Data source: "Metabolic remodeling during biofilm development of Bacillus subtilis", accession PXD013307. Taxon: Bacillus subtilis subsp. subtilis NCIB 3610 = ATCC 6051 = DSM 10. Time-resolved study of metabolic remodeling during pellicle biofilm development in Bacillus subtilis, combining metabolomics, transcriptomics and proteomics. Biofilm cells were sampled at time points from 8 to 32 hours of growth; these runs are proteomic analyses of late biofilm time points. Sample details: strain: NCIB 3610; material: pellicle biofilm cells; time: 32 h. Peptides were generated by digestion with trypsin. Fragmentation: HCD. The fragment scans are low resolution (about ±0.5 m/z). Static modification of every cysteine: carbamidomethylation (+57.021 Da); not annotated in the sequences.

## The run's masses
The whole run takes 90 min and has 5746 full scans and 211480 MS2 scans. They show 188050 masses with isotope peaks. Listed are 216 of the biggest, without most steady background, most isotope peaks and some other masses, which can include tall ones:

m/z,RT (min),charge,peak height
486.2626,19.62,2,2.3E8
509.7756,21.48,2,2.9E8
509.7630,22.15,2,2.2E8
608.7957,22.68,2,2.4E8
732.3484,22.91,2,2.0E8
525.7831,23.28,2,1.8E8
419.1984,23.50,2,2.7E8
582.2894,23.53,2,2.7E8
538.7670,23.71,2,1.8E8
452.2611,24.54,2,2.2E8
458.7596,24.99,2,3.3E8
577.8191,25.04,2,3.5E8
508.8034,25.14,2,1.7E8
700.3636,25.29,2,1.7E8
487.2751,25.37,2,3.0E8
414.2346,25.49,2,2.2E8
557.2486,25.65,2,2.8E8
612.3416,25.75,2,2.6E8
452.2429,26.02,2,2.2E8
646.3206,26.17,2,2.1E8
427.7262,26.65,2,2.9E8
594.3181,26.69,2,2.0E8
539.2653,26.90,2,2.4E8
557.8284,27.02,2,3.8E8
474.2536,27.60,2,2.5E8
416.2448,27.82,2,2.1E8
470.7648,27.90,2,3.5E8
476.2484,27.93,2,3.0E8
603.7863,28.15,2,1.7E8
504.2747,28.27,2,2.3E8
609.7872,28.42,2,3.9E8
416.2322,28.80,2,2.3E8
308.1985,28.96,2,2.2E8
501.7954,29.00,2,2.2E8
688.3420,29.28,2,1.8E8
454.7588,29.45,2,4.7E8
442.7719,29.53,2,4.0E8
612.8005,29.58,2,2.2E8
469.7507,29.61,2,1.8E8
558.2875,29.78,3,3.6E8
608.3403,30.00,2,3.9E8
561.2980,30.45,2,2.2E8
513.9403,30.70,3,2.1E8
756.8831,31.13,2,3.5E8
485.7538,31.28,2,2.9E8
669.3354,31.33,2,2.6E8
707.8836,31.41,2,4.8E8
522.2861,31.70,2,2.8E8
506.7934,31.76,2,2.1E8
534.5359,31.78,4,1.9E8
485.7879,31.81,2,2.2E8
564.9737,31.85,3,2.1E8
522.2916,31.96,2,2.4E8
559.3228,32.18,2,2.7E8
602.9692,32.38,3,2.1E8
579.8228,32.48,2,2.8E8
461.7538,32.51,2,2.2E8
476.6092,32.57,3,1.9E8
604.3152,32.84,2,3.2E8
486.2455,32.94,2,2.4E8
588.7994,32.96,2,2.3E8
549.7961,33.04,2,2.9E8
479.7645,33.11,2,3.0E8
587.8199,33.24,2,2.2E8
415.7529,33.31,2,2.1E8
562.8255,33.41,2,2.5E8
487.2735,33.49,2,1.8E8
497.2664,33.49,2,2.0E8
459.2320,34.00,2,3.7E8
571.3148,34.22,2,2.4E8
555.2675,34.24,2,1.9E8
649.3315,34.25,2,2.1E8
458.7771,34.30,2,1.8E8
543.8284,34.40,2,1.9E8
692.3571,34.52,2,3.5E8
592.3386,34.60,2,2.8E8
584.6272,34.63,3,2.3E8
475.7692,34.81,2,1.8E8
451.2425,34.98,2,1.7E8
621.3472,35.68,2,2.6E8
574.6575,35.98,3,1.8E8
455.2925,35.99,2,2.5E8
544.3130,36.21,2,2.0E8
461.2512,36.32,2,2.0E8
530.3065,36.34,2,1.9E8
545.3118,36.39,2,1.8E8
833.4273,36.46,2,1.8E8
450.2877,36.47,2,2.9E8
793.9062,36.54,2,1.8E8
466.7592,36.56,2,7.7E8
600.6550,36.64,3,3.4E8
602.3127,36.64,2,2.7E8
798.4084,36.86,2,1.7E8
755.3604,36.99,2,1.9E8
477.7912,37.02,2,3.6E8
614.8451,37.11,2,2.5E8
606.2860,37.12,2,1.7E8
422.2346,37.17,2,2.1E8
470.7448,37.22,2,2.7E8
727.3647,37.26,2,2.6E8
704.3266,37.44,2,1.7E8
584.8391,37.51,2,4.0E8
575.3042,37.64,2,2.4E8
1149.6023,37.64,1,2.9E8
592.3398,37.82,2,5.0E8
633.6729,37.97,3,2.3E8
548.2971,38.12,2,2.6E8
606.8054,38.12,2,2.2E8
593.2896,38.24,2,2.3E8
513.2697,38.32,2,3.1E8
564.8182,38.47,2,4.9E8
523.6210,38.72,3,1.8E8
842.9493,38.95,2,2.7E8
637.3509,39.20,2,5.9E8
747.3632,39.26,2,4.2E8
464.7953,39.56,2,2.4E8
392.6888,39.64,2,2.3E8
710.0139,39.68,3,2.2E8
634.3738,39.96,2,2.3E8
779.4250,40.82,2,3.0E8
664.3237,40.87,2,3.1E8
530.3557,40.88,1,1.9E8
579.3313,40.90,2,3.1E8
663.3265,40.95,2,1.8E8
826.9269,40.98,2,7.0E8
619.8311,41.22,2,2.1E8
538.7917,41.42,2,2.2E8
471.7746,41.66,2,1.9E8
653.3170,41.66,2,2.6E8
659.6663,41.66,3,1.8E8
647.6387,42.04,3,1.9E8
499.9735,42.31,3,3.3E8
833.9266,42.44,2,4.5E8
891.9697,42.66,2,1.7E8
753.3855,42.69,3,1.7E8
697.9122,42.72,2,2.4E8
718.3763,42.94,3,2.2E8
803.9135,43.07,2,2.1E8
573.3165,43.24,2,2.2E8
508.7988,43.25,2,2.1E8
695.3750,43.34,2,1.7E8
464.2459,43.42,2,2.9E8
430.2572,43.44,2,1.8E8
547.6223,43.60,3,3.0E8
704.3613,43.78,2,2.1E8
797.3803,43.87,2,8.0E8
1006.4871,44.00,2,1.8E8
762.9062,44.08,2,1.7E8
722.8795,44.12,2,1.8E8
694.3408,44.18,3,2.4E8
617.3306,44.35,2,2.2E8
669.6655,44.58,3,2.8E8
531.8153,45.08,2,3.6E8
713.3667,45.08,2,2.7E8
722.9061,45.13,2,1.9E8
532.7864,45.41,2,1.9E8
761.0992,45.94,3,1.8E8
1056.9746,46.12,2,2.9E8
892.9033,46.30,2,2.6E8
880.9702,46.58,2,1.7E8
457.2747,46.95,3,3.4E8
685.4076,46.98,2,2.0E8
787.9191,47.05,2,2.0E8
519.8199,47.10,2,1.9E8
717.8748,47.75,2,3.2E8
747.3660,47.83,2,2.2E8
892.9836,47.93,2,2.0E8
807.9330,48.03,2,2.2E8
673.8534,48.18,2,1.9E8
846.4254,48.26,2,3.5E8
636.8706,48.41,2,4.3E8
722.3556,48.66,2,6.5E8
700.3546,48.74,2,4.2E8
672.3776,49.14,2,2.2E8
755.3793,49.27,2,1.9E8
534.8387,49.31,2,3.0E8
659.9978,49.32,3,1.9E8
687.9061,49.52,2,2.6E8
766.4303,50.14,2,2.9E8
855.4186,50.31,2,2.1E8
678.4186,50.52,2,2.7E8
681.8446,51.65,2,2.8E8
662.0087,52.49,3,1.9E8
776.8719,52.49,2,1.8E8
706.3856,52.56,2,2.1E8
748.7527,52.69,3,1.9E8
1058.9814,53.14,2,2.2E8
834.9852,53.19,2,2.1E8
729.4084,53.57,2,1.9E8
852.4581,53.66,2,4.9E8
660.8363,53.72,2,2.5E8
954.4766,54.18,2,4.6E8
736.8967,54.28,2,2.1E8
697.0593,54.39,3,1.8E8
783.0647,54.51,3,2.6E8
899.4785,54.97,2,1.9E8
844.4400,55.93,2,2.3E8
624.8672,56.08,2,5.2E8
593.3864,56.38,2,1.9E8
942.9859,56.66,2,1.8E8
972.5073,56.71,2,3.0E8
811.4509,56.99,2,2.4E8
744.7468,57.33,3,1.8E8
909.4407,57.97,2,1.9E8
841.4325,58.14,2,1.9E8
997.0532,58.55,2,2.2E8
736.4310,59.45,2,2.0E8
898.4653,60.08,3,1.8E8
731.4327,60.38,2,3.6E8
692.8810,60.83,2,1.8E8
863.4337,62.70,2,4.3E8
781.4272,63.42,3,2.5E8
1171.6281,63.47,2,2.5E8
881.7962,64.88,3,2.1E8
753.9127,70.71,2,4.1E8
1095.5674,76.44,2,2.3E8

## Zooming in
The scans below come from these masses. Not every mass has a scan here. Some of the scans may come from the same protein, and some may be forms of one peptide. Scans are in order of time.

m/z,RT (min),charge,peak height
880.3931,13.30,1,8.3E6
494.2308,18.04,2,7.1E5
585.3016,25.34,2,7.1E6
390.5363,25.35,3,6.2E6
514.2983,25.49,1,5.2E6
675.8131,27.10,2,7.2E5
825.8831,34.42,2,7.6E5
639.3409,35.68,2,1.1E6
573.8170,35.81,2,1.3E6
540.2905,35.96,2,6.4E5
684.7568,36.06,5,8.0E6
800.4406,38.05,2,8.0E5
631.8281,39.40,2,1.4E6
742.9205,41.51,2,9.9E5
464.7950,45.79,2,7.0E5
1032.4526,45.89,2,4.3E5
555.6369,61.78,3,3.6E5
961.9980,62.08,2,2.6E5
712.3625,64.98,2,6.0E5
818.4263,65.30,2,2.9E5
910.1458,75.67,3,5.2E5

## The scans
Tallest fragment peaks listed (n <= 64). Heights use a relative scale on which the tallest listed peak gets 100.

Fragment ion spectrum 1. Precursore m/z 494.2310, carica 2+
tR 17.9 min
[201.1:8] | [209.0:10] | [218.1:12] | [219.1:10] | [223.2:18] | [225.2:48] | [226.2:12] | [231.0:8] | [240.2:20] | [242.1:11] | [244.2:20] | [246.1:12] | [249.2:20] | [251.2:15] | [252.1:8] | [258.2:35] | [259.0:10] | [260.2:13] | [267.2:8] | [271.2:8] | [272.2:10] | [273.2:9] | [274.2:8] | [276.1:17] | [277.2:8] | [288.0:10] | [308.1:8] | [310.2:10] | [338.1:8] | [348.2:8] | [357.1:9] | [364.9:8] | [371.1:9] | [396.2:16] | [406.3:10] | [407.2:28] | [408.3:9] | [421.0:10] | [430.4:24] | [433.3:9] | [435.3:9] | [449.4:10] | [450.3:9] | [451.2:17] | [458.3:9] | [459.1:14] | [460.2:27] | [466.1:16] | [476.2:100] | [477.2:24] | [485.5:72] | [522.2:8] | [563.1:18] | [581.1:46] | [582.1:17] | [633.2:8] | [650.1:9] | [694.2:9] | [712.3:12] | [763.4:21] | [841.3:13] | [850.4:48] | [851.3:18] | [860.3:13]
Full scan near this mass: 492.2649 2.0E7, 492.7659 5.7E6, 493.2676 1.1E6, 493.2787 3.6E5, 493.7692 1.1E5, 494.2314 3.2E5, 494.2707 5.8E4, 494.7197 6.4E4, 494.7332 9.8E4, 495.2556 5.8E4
Fragment matches: 485.5 (precursor-H2O++) | 850.4 (y7) | 225.2 (b2) | 581.1 (b5) | 258.2 (y2-H2O) | 407.2 (y3) | 763.4 (y6) | 851.3 (y7 isotope) | 582.1 (b5 isotope) | 276.1 (y2) | 466.1 (b4) | 841.3 (b7) | 712.3 (b6) | 310.2 (a3) | 408.3 (y3 isotope) | 650.1 (y5) | 338.1 (b3) | 522.2 (y4)
Sequence: HSIQDMEK
Conf.: 0.99
Lower-ranked matches: none close
Source protein: Chromosome partition protein Smc (smc, P51834)

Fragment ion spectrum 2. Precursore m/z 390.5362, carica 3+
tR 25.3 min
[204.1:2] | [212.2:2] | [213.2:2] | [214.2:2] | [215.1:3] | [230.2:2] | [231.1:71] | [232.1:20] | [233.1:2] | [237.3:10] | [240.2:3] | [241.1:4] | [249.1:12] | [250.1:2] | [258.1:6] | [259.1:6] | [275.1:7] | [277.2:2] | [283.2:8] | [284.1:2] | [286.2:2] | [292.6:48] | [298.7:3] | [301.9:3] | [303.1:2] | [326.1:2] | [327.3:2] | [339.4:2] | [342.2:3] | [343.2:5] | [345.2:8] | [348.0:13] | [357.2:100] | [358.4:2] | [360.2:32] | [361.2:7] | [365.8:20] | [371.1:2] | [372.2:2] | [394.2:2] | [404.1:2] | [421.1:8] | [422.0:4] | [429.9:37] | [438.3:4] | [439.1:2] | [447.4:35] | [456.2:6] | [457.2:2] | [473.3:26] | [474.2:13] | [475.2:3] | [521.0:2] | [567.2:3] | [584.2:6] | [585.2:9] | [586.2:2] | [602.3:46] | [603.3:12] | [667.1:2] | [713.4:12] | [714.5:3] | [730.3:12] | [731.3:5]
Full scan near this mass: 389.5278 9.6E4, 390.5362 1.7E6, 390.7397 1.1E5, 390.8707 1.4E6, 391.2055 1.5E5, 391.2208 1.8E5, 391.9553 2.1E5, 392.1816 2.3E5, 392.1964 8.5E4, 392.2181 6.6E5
Fragment matches: 602.3 (y5) | 447.4 (y7++) | 360.2 (y3) | 473.3 (y4) | 365.8 (y6++) | 249.1 (a2) | 730.3 (y6) | 713.4 (y6-NH3) | 603.3 (y5 isotope) | 237.3 (y4++) | 585.2 (y5-NH3) | 361.2 (y3 isotope) | 731.3 (y6 isotope) | 714.5 (y6-NH3 isotope) | 521.0 (y8++) | 586.2 (y5-NH3 isotope)
Sequence: EFYQEIGRK
Conf.: 0.99
Lower-ranked matches: none close
Source protein: Glucose starvation-inducible protein B (gsiB, P26907)

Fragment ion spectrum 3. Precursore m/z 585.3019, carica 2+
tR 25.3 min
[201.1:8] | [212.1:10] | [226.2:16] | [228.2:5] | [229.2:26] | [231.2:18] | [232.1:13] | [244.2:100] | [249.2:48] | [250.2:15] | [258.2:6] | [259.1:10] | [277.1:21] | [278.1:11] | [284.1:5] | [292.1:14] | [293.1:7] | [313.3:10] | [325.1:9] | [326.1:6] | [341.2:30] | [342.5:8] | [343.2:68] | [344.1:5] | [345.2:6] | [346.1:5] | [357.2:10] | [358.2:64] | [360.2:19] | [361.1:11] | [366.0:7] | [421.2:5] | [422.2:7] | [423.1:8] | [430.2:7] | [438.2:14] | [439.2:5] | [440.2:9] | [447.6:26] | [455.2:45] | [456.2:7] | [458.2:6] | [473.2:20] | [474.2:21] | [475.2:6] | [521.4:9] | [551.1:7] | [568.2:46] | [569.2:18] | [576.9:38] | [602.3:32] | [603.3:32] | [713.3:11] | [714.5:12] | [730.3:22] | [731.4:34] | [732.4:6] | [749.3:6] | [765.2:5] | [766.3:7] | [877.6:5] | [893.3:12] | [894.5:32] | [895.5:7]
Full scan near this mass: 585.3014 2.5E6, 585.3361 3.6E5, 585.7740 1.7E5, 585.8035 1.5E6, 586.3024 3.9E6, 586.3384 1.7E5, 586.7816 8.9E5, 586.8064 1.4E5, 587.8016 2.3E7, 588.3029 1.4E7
Same neutral mass as scan 2, at another charge and at about the same time. Shared peaks include that scan's y3, y4, y5 and y6.
Fragment matches: 343.2 (y3-NH3) | 249.2 (a2) | 568.2 (b4) | 602.3 (y5) | 730.3 (y6) | 277.1 (b2) | 473.2 (y4) | 360.2 (y3) | 569.2 (b4 isotope) | 893.3 (y7) | 713.3 (y6-NH3) | 259.1 (b2-H2O) | 440.2 (b3) | 422.2 (b3-H2O) | 551.1 (b4-NH3)
Sequence: EFYQEIGRK
Conf.: 0.99
Lower-ranked matches: none close
Source protein: Glucose starvation-inducible protein B (gsiB, P26907)

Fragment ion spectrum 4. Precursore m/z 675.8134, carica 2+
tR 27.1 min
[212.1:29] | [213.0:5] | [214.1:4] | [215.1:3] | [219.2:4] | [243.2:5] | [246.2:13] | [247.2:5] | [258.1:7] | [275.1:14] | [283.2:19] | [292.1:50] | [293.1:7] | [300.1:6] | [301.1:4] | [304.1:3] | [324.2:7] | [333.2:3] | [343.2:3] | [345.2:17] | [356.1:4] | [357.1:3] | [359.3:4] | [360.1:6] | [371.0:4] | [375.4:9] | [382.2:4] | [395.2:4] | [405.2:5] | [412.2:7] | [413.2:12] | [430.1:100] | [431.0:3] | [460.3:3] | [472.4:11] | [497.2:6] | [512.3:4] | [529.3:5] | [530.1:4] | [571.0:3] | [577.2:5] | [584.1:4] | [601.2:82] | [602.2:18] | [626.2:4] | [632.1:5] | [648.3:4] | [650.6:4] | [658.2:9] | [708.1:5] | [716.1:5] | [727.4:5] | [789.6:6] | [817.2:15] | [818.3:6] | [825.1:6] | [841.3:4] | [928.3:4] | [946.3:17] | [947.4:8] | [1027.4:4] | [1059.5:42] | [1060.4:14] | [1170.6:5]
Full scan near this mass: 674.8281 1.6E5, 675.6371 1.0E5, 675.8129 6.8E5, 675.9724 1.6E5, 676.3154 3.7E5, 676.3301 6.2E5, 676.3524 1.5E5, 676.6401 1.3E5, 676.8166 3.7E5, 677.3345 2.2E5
Fragment matches: 601.2 (y5) | 292.1 (b2) | 1059.5 (y9) | 602.2 (y5 isotope) | 946.3 (y8) | 817.2 (y7) | 275.1 (b2-NH3) | 1060.4 (y9 isotope) | 246.2 (y2) | 375.4 (y3) | 947.4 (y8 isotope) | 818.3 (y7 isotope) | 405.2 (b3) | 1170.6 (y10-NH3) | 928.3 (y8-H2O)
Sequence: YQLETDPEEAR
Conf.: 0.99
Lower-ranked matches: none close
Source protein: Chromosome partition protein Smc (smc, P51834)

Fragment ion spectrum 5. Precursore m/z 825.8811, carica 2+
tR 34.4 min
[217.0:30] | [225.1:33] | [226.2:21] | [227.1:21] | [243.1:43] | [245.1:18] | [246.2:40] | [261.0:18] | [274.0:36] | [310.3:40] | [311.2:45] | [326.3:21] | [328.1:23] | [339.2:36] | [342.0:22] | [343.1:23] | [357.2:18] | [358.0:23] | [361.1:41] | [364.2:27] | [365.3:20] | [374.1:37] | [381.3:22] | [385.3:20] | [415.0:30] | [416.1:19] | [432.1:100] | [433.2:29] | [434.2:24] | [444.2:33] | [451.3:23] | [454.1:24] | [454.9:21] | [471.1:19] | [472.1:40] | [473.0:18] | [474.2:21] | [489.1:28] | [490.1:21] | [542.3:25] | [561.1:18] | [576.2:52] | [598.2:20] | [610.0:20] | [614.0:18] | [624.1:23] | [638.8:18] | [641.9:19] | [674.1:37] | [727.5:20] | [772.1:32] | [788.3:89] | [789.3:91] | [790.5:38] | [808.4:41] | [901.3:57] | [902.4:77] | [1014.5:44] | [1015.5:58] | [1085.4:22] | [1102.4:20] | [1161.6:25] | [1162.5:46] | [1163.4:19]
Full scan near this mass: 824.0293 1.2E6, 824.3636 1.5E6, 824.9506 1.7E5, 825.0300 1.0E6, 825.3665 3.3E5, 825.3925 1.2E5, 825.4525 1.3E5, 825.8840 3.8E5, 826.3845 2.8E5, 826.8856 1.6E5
Fragment matches: 432.1 (y3) | 788.3 (y6) | 901.3 (y7) | 1014.5 (y8) | 361.1 (b4) | 472.1 (b5-H2O) | 674.1 (y5) | 274.0 (b3) | 433.2 (y3 isotope) | 1161.6 (y9) | 451.3 (y7++) | 343.1 (b4-H2O) | 490.1 (b5)
Sequence: SGESEFLINNQPCR
Conf.: 0.99
Lower-ranked matches: none close
Source protein: Chromosome partition protein Smc (smc, P51834)

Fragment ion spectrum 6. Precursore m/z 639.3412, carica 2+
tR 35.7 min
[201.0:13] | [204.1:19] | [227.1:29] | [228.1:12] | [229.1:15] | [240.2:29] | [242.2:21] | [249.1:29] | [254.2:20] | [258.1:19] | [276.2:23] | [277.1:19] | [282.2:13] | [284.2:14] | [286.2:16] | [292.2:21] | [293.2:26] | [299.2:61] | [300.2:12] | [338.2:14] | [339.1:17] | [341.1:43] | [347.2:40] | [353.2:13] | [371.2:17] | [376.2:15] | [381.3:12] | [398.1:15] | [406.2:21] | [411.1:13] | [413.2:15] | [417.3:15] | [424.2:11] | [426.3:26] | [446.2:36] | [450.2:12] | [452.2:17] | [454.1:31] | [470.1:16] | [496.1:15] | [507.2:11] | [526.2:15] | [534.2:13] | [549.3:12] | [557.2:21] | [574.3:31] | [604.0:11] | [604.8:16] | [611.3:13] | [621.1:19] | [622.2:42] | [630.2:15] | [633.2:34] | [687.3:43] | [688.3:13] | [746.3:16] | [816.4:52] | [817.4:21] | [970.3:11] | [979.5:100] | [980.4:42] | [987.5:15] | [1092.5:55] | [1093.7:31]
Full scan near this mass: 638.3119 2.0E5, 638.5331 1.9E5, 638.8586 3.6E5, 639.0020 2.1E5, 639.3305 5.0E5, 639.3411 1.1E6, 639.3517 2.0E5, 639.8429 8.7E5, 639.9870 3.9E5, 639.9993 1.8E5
Fragment matches: 979.5 (y8) | 299.2 (b3) | 1092.5 (y9) | 816.4 (y7) | 687.3 (y6) | 980.4 (y8 isotope) | 347.2 (y3) | 446.2 (y4) | 1093.7 (y9 isotope) | 574.3 (y5) | 276.2 (y2) | 817.4 (y7 isotope) | 258.1 (y2-H2O) | 630.2 (precursor-H2O++) | 688.3 (y6 isotope) | 282.2 (b3-NH3)
Sequence: GQLYELQVAEK
Conf.: 0.99
Lower-ranked matches: none close
Source protein: Chromosome partition protein Smc (smc, P51834)

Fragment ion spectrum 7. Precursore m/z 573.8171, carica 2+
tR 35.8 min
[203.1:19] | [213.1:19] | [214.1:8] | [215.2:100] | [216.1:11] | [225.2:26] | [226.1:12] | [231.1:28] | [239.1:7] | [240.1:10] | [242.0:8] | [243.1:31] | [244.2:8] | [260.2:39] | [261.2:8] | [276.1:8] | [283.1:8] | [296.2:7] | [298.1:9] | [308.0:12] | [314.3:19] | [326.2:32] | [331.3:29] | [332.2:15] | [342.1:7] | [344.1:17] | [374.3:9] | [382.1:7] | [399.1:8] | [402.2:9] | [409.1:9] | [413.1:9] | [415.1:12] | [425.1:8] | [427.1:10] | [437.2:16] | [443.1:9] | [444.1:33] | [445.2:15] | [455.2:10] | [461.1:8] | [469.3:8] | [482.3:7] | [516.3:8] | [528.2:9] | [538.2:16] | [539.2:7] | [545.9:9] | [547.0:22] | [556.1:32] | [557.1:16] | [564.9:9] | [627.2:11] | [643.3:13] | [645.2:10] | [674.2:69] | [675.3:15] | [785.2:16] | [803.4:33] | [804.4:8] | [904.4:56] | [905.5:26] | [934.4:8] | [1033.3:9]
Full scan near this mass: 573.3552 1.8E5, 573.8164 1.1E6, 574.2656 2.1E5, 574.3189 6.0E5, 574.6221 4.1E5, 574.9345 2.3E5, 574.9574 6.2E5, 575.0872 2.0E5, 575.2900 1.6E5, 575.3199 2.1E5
Fragment matches: 215.2 (a2) | 674.2 (y6) | 904.4 (y8) | 260.2 (y2) | 444.1 (y4) | 803.4 (y7) | 556.1 (b5-H2O) | 326.2 (b3-H2O) | 243.1 (b2) | 331.3 (y3) | 905.5 (y8 isotope) | 344.1 (b3) | 675.3 (y6 isotope) | 455.2 (b4-H2O) | 564.9 (precursor-H2O++) | 402.2 (y7++) | 804.4 (y7 isotope) | 242.0 (y2-H2O)
Sequence: ELTETELALK
Conf.: 0.99
Lower-ranked matches: none close
Source protein: Chromosome partition protein Smc (smc, P51834)

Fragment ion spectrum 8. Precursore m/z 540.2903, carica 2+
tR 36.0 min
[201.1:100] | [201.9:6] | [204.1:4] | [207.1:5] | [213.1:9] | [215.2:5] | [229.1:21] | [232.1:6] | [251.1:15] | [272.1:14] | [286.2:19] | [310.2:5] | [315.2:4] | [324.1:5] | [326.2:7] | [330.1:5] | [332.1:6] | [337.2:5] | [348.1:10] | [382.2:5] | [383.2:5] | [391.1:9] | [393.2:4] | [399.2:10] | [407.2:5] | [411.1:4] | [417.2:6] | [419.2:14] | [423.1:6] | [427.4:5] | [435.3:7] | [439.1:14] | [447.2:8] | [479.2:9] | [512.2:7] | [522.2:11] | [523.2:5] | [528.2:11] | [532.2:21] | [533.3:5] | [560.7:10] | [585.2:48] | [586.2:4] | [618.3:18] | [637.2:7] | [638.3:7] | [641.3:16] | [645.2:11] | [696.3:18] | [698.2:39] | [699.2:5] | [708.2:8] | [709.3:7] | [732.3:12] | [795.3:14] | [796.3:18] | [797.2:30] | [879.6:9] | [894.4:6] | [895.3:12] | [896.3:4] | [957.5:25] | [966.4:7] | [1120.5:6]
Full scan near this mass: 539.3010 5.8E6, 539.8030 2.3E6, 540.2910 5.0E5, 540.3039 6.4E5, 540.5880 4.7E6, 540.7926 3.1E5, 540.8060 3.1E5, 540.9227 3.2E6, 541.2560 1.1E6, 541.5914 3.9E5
Fragment matches: 201.1 (b2) | 532.2 (y5) | 419.2 (y4) | 732.3 (y7) | 348.1 (b3) | 435.3 (b4) | 417.2 (b4-H2O) | 332.1 (y3) | 407.2 (a4) | 330.1 (b3-H2O) | 533.3 (y5 isotope) | 315.2 (y3-NH3) | 204.1 (y2)
Sequence: EAFSIISQGK
Conf.: 0.99
Lower-ranked matches: none close
Source protein: Chromosome partition protein Smc (smc, P51834)

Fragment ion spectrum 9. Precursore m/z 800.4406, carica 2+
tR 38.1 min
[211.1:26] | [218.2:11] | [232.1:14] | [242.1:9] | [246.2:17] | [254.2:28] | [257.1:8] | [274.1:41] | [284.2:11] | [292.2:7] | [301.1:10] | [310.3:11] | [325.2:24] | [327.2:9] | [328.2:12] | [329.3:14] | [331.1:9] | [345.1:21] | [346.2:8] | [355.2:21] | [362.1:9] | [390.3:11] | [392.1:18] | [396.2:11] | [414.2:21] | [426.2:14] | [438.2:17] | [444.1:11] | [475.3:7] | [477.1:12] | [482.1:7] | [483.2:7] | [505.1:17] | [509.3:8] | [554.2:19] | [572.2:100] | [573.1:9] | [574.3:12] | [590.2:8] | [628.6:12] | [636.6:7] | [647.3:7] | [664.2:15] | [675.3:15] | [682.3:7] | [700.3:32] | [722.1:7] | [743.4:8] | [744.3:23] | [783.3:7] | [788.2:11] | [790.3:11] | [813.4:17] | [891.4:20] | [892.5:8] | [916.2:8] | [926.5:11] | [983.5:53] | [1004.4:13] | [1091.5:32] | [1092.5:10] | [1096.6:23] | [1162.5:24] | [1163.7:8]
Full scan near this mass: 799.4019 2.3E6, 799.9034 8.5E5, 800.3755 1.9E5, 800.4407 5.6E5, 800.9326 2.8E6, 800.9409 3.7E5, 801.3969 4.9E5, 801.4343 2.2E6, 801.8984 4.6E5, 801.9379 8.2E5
Fragment matches: 1091.5 (y10) | 211.1 (b2) | 1162.5 (y11) | 891.4 (y8) | 438.2 (b4) | 1004.4 (y9) | 574.3 (y5) | 790.3 (y7) | 390.3 (y3) | 310.3 (b3) | 1092.5 (y10 isotope) | 509.3 (b5) | 892.5 (y8 isotope) | 292.2 (b3-H2O)
Sequence: LPVQASLTSEAISQR
Conf.: 0.99
Lower-ranked matches: none close
Source protein: Putative HTH-type transcriptional regulator YwgB (ywgB, P71047)

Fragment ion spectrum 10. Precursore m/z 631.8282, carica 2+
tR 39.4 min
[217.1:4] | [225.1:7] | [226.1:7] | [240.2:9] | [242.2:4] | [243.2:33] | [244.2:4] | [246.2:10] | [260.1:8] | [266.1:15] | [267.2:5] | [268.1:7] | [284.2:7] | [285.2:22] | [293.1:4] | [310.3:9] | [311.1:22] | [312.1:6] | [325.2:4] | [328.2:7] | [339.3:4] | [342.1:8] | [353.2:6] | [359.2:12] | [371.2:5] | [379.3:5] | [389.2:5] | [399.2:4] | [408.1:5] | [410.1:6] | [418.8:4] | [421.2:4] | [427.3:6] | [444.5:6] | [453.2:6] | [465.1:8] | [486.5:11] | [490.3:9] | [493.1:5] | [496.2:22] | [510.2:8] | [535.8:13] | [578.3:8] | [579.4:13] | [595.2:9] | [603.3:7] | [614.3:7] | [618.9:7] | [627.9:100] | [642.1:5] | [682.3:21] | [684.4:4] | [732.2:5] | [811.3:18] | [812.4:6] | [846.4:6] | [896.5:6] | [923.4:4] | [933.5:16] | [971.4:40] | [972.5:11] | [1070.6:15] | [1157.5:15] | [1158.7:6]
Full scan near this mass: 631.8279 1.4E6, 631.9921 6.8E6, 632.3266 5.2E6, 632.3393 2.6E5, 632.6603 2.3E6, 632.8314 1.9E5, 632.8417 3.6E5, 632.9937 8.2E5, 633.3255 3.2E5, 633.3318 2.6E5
Fragment matches: 243.2 (y2-NH3) | 933.5 (y8) | 490.3 (y4) | 260.1 (y2) | 603.3 (y5) | 371.2 (y3-H2O) | 642.1 (b6-H2O) | 732.2 (y6) | 242.2 (y2-H2O) | 217.1 (b2) | 399.2 (b4-H2O)
Sequence: ESLSNELTELK
Conf.: 0.90
Lower-ranked matches: none close
Source protein: Chromosome partition protein Smc (smc, P51834)

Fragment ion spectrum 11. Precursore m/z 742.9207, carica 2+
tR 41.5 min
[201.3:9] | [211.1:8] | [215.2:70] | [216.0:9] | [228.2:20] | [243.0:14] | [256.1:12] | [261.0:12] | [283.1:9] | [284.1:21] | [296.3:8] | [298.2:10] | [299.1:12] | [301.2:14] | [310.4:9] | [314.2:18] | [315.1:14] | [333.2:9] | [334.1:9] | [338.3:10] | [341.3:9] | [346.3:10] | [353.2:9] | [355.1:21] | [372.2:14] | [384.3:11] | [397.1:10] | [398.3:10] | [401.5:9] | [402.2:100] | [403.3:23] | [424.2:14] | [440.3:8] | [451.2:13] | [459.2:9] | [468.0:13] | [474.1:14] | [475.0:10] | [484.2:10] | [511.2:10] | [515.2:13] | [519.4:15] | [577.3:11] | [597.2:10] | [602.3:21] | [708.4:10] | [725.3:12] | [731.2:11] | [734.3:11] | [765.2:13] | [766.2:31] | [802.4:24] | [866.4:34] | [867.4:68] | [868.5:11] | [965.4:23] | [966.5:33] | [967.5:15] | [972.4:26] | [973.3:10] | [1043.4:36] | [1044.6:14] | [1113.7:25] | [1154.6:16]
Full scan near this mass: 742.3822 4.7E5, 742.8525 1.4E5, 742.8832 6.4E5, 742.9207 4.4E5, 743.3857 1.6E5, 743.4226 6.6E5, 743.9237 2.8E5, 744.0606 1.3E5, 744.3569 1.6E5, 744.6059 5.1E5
Fragment matches: 402.2 (y4) | 215.2 (b2) | 1043.4 (y11) | 866.4 (b9-NH3) | 972.4 (y10) | 802.4 (y8) | 403.3 (y4 isotope) | 602.3 (y6) | 314.2 (b3) | 1154.6 (y12-NH3) | 424.2 (b4-H2O) | 1044.6 (y11 isotope) | 515.2 (y5) | 731.2 (y7) | 973.3 (y10 isotope)
Sequence: TLVQAGLAESLPGTK
Conf.: 0.99
Lower-ranked matches: none close
Source protein: Putative HTH-type transcriptional regulator YwgB (ywgB, P71047)

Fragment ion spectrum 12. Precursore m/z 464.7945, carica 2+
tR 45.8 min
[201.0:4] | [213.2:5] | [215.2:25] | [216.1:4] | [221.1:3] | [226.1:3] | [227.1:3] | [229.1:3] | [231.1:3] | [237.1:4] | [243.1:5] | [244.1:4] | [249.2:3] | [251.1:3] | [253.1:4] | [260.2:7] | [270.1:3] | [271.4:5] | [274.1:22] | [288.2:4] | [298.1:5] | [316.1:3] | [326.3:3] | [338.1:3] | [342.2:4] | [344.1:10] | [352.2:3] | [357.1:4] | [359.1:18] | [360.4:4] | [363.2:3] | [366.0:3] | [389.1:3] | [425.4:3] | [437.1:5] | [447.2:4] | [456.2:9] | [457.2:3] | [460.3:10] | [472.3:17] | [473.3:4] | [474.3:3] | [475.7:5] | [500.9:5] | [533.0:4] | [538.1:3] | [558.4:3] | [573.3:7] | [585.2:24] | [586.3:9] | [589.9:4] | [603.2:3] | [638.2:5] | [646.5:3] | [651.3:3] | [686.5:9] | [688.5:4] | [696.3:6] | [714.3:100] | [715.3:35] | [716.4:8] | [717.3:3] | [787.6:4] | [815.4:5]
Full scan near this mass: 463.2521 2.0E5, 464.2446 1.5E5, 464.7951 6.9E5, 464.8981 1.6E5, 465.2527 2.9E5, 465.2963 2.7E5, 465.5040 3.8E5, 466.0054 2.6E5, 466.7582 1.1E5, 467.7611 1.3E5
Fragment matches: 714.3 (y6) | 715.3 (y6 isotope) | 215.2 (b2) | 585.2 (y5) | 359.1 (y3) | 472.3 (y4) | 344.1 (b3) | 586.3 (y5 isotope) | 696.3 (y6-H2O) | 342.2 (y3-NH3) | 288.2 (y2) | 473.3 (y4 isotope) | 316.1 (a3) | 270.1 (y2-H2O)
Sequence: TIELIALR
Conf.: 0.99
Lower-ranked matches: none close
Source protein: Chromosome partition protein Smc (smc, P51834)

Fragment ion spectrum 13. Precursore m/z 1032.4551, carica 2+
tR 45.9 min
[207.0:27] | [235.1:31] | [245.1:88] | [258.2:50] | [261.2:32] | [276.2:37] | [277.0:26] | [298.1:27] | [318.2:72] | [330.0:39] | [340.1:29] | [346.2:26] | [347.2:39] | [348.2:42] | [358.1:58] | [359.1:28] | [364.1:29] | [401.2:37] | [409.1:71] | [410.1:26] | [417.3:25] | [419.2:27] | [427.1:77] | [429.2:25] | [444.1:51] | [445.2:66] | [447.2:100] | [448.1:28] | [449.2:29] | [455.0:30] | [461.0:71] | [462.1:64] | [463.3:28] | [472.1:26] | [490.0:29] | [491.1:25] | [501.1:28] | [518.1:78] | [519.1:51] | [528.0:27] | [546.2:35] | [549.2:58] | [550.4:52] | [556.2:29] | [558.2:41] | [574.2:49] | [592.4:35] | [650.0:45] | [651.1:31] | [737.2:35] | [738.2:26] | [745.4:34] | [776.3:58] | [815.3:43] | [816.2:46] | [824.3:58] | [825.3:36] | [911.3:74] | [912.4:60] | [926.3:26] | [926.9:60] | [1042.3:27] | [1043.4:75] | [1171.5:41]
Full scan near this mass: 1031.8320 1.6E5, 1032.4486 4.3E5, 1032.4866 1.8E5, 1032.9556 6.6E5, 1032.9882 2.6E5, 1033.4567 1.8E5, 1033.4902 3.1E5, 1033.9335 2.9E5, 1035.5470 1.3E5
Fragment matches: 245.1 (b2) | 427.1 (b4-H2O) | 911.3 (y9) | 445.2 (b4) | 549.2 (y5) | 824.3 (y8) | 358.1 (b3) | 574.2 (b5-H2O) | 1171.5 (y11) | 330.0 (a3) | 276.2 (y2) | 825.3 (y8 isotope) | 737.2 (y7) | 340.1 (b3-H2O) | 1042.3 (y10)
Sequence: EDLSFLTSEMSSSTSGEEK
Conf.: 0.99
Lower-ranked matches: none close
Source protein: Chromosome partition protein Smc (smc, P51834)

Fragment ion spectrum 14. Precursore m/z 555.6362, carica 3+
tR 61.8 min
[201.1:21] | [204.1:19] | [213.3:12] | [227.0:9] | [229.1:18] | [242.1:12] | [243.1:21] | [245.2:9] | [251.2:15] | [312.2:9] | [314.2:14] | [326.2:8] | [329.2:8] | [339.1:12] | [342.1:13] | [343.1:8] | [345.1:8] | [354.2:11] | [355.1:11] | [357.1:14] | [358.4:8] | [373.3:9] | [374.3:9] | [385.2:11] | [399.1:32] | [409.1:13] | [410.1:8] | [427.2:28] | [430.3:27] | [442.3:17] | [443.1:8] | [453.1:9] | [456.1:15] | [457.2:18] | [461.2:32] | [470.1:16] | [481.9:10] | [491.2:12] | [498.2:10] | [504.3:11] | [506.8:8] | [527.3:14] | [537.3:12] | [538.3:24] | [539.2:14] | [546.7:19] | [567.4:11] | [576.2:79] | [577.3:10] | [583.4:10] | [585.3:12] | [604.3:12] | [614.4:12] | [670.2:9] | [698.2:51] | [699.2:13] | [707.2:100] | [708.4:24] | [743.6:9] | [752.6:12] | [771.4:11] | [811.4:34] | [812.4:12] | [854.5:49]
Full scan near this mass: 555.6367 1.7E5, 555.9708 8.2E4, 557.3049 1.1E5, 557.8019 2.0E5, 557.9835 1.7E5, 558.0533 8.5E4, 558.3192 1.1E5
Fragment matches: 707.2 (y7) | 576.2 (y6) | 698.2 (b6) | 811.4 (b7) | 461.2 (y5) | 708.4 (y7 isotope) | 204.1 (y2) | 442.3 (a4) | 470.1 (b4) | 357.1 (b3) | 699.2 (b6 isotope) | 812.4 (b7 isotope) | 339.1 (b3-H2O) | 242.1 (b2) | 354.2 (y7++) | 577.3 (y6 isotope) | 583.4 (b5) | 374.3 (y4) | 329.2 (a3)
Sequence: LKDIIDLFMDSGLGK
Conf.: 0.99
Lower-ranked matches: none close
Source protein: Chromosome partition protein Smc (smc, P51834)

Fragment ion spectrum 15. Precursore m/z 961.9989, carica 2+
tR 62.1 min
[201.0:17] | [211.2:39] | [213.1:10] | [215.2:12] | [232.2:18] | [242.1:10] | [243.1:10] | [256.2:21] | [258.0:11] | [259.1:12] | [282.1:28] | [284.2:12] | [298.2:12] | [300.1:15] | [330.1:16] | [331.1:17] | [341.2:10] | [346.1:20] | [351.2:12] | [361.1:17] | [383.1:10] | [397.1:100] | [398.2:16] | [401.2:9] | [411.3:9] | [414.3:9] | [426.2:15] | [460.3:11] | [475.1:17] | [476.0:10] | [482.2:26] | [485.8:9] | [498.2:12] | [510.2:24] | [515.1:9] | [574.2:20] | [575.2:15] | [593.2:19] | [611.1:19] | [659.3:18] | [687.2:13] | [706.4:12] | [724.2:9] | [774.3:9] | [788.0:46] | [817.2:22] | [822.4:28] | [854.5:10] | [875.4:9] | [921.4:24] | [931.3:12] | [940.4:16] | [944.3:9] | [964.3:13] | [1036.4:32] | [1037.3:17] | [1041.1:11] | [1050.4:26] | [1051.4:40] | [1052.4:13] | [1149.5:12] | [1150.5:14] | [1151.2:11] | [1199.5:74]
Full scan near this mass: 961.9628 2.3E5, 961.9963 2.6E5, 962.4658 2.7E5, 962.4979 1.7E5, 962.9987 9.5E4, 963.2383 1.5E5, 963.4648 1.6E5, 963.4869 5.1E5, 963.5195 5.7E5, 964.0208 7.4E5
Fragment matches: 397.1 (b4) | 1199.5 (y10) | 211.2 (b2) | 1036.4 (y9) | 822.4 (y7) | 282.1 (b3) | 482.2 (a5) | 921.4 (y8) | 510.2 (b5) | 593.2 (b6-H2O) | 611.1 (b6) | 232.2 (y2) | 659.3 (y6) | 1037.3 (y9 isotope) | 361.1 (y3) | 398.2 (b4 isotope) | 706.4 (b7-H2O) | 460.3 (y4) | 724.2 (b7)
Sequence: PLADITLYDVYQAVEGR
Conf.: 0.99
Lower-ranked matches: none close
Source protein: Putative HTH-type transcriptional regulator YwgB (ywgB, P71047)

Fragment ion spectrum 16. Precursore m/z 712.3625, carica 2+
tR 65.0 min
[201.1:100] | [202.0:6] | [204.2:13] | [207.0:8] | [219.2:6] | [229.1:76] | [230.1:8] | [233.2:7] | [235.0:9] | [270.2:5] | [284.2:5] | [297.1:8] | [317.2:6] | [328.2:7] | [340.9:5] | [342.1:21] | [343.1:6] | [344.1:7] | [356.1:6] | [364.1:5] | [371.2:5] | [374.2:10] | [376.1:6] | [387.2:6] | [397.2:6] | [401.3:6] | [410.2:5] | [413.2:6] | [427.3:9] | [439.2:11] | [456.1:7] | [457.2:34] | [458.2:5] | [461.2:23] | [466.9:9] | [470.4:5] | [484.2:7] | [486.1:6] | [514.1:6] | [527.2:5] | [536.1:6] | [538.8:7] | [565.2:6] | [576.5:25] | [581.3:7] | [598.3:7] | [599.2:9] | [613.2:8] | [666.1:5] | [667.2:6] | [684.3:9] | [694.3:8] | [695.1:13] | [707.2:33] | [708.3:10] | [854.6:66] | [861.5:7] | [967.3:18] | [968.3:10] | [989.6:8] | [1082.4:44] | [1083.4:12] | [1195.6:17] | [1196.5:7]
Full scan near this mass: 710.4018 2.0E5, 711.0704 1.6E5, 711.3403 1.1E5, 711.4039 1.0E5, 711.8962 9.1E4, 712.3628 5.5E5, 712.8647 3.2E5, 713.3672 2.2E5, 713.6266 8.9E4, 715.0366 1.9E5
Compared with scan 14, this peptide measures about 241.18 Da lighter. The peaks in common include scan 14's y2, y4, y5, y6 and y7. Shifted by that mass: that scan's b4 to 229.1 (b2 here), b5 to 342.1 (b3 here), b6 to 457.2 (b4 here).
Fragment matches: 201.1 (a2) | 229.1 (b2) | 854.6 (y8) | 1082.4 (y10) | 457.2 (b4) | 707.2 (y7) | 576.5 (y6) | 461.2 (y5) | 342.1 (b3) | 967.3 (y9) | 1195.6 (y11) | 204.2 (y2) | 1083.4 (y10 isotope) | 439.2 (b4-H2O) | 374.2 (y4) | 968.3 (y9 isotope) | 708.3 (y7 isotope) | 598.3 (y11++) | 484.2 (y9++) | 1196.5 (y11 isotope) | 317.2 (y3) | 458.2 (b4 isotope)
Sequence: DIIDLFMDSGLGK
Conf.: 0.99
Lower-ranked matches: none close
Source protein: Chromosome partition protein Smc (smc, P51834)

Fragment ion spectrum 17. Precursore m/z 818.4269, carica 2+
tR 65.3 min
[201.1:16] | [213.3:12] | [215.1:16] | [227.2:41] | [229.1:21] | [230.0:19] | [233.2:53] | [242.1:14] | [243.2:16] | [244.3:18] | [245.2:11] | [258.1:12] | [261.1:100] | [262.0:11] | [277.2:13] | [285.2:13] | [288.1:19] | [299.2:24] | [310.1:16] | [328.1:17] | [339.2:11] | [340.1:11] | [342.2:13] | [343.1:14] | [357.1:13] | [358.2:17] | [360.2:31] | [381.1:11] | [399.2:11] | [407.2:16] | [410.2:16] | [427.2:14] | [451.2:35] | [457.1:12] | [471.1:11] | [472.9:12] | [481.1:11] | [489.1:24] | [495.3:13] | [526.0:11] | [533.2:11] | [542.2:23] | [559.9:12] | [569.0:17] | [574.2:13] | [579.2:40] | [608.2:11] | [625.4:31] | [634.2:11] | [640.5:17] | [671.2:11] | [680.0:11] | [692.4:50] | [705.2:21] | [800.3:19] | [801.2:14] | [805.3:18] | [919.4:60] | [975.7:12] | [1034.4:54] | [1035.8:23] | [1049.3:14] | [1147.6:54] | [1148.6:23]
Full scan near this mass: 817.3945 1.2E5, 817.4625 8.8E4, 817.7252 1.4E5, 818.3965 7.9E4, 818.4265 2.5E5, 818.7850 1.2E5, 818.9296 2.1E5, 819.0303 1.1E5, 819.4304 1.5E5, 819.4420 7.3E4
Fragment matches: 261.1 (b2) | 919.4 (y7) | 1034.4 (y8) | 1147.6 (y9) | 233.2 (a2) | 692.4 (y5) | 579.2 (y4) | 451.2 (y3) | 360.2 (b3) | 489.1 (b4) | 1148.6 (y9 isotope) | 288.1 (y2) | 805.3 (y6) | 574.2 (a5 or y9++) | 342.2 (b3-H2O) | 471.1 (b4-H2O)
Sequence: MEVELDNLLQYLR
Conf.: 0.99
Lower-ranked matches: none close
Source protein: Chromosome partition protein Smc (smc, P51834)

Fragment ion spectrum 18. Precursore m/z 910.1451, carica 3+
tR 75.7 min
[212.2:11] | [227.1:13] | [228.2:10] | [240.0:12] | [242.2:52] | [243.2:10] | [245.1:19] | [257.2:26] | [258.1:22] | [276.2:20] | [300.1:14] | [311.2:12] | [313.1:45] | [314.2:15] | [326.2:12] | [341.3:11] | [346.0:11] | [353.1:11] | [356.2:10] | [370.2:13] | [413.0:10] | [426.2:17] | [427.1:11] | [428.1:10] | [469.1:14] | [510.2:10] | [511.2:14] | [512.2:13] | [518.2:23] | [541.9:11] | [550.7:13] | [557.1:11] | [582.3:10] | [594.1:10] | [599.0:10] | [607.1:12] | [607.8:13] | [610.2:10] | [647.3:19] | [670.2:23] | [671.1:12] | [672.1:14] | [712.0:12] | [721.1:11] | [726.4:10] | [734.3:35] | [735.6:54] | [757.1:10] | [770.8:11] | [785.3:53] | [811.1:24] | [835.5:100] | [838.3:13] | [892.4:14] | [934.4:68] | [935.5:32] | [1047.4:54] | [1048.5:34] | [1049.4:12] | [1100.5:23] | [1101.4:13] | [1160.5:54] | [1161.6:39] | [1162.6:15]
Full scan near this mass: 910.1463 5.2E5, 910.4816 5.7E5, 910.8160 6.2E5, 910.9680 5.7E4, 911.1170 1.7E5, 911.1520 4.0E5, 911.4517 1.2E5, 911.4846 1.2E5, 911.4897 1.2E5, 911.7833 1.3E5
Fragment matches: 835.5 (y7) | 934.4 (y8) | 1047.4 (y9) | 735.6 (b13++) | 1160.5 (y10) | 785.3 (b14++) | 242.2 (b2) | 313.1 (b3) | 1161.6 (y10 isotope) | 734.3 (y6) | 1048.5 (y9 isotope) | 935.5 (y8 isotope) | 1100.5 (b10) | 518.2 (y4) | 276.2 (y2) | 647.3 (y5) | 426.2 (b4) | 1101.4 (b10 isotope) | 726.4 (b13-H2O++)
Sequence: IQALDESVDELQQVLLVTSEELEK
Conf.: 0.99
Lower-ranked matches: none close
Source protein: Chromosome partition protein Smc (smc, P51834)

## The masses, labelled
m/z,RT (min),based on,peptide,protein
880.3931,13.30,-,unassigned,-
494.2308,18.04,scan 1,HSIQDMEK,smc
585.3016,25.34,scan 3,EFYQEIGRK,gsiB
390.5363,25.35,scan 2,EFYQEIGRK,gsiB
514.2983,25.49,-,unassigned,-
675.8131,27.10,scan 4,YQLETDPEEAR,smc
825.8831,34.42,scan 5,SGESEFLINNQPCR,smc
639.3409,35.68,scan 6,GQLYELQVAEK,smc
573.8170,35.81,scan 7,ELTETELALK,smc
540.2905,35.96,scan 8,EAFSIISQGK,smc
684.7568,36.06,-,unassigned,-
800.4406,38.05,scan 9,LPVQASLTSEAISQR,ywgB
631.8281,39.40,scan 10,ESLSNELTELK,smc
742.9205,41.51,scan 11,TLVQAGLAESLPGTK,ywgB
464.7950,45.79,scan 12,TIELIALR,smc
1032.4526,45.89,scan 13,EDLSFLTSEMSSSTSGEEK,smc
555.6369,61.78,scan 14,LKDIIDLFMDSGLGK,smc
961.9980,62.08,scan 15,PLADITLYDVYQAVEGR,ywgB
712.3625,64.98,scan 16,DIIDLFMDSGLGK,smc
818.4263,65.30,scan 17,MEVELDNLLQYLR,smc
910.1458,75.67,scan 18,IQALDESVDELQQVLLVTSEELEK,smc

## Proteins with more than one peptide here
- Scans 1, 4, 5, 6, 7, 8, 10, 12, 13, 14, 16, 17 and 18: 13 peptides of Chromosome partition protein Smc (smc, P51834). These scans cover residues 107-145, 276-299, 705-712, 733-743, 806-816, 839-848, 852-870, 885-892, 934-946 and 960-970 of its 1186 residues.
- Scans 9, 11 and 15: 3 peptides of Putative HTH-type transcriptional regulator YwgB (ywgB, P71047). These scans cover residues 20-34, 48-62 and 70-86 of its 156 residues.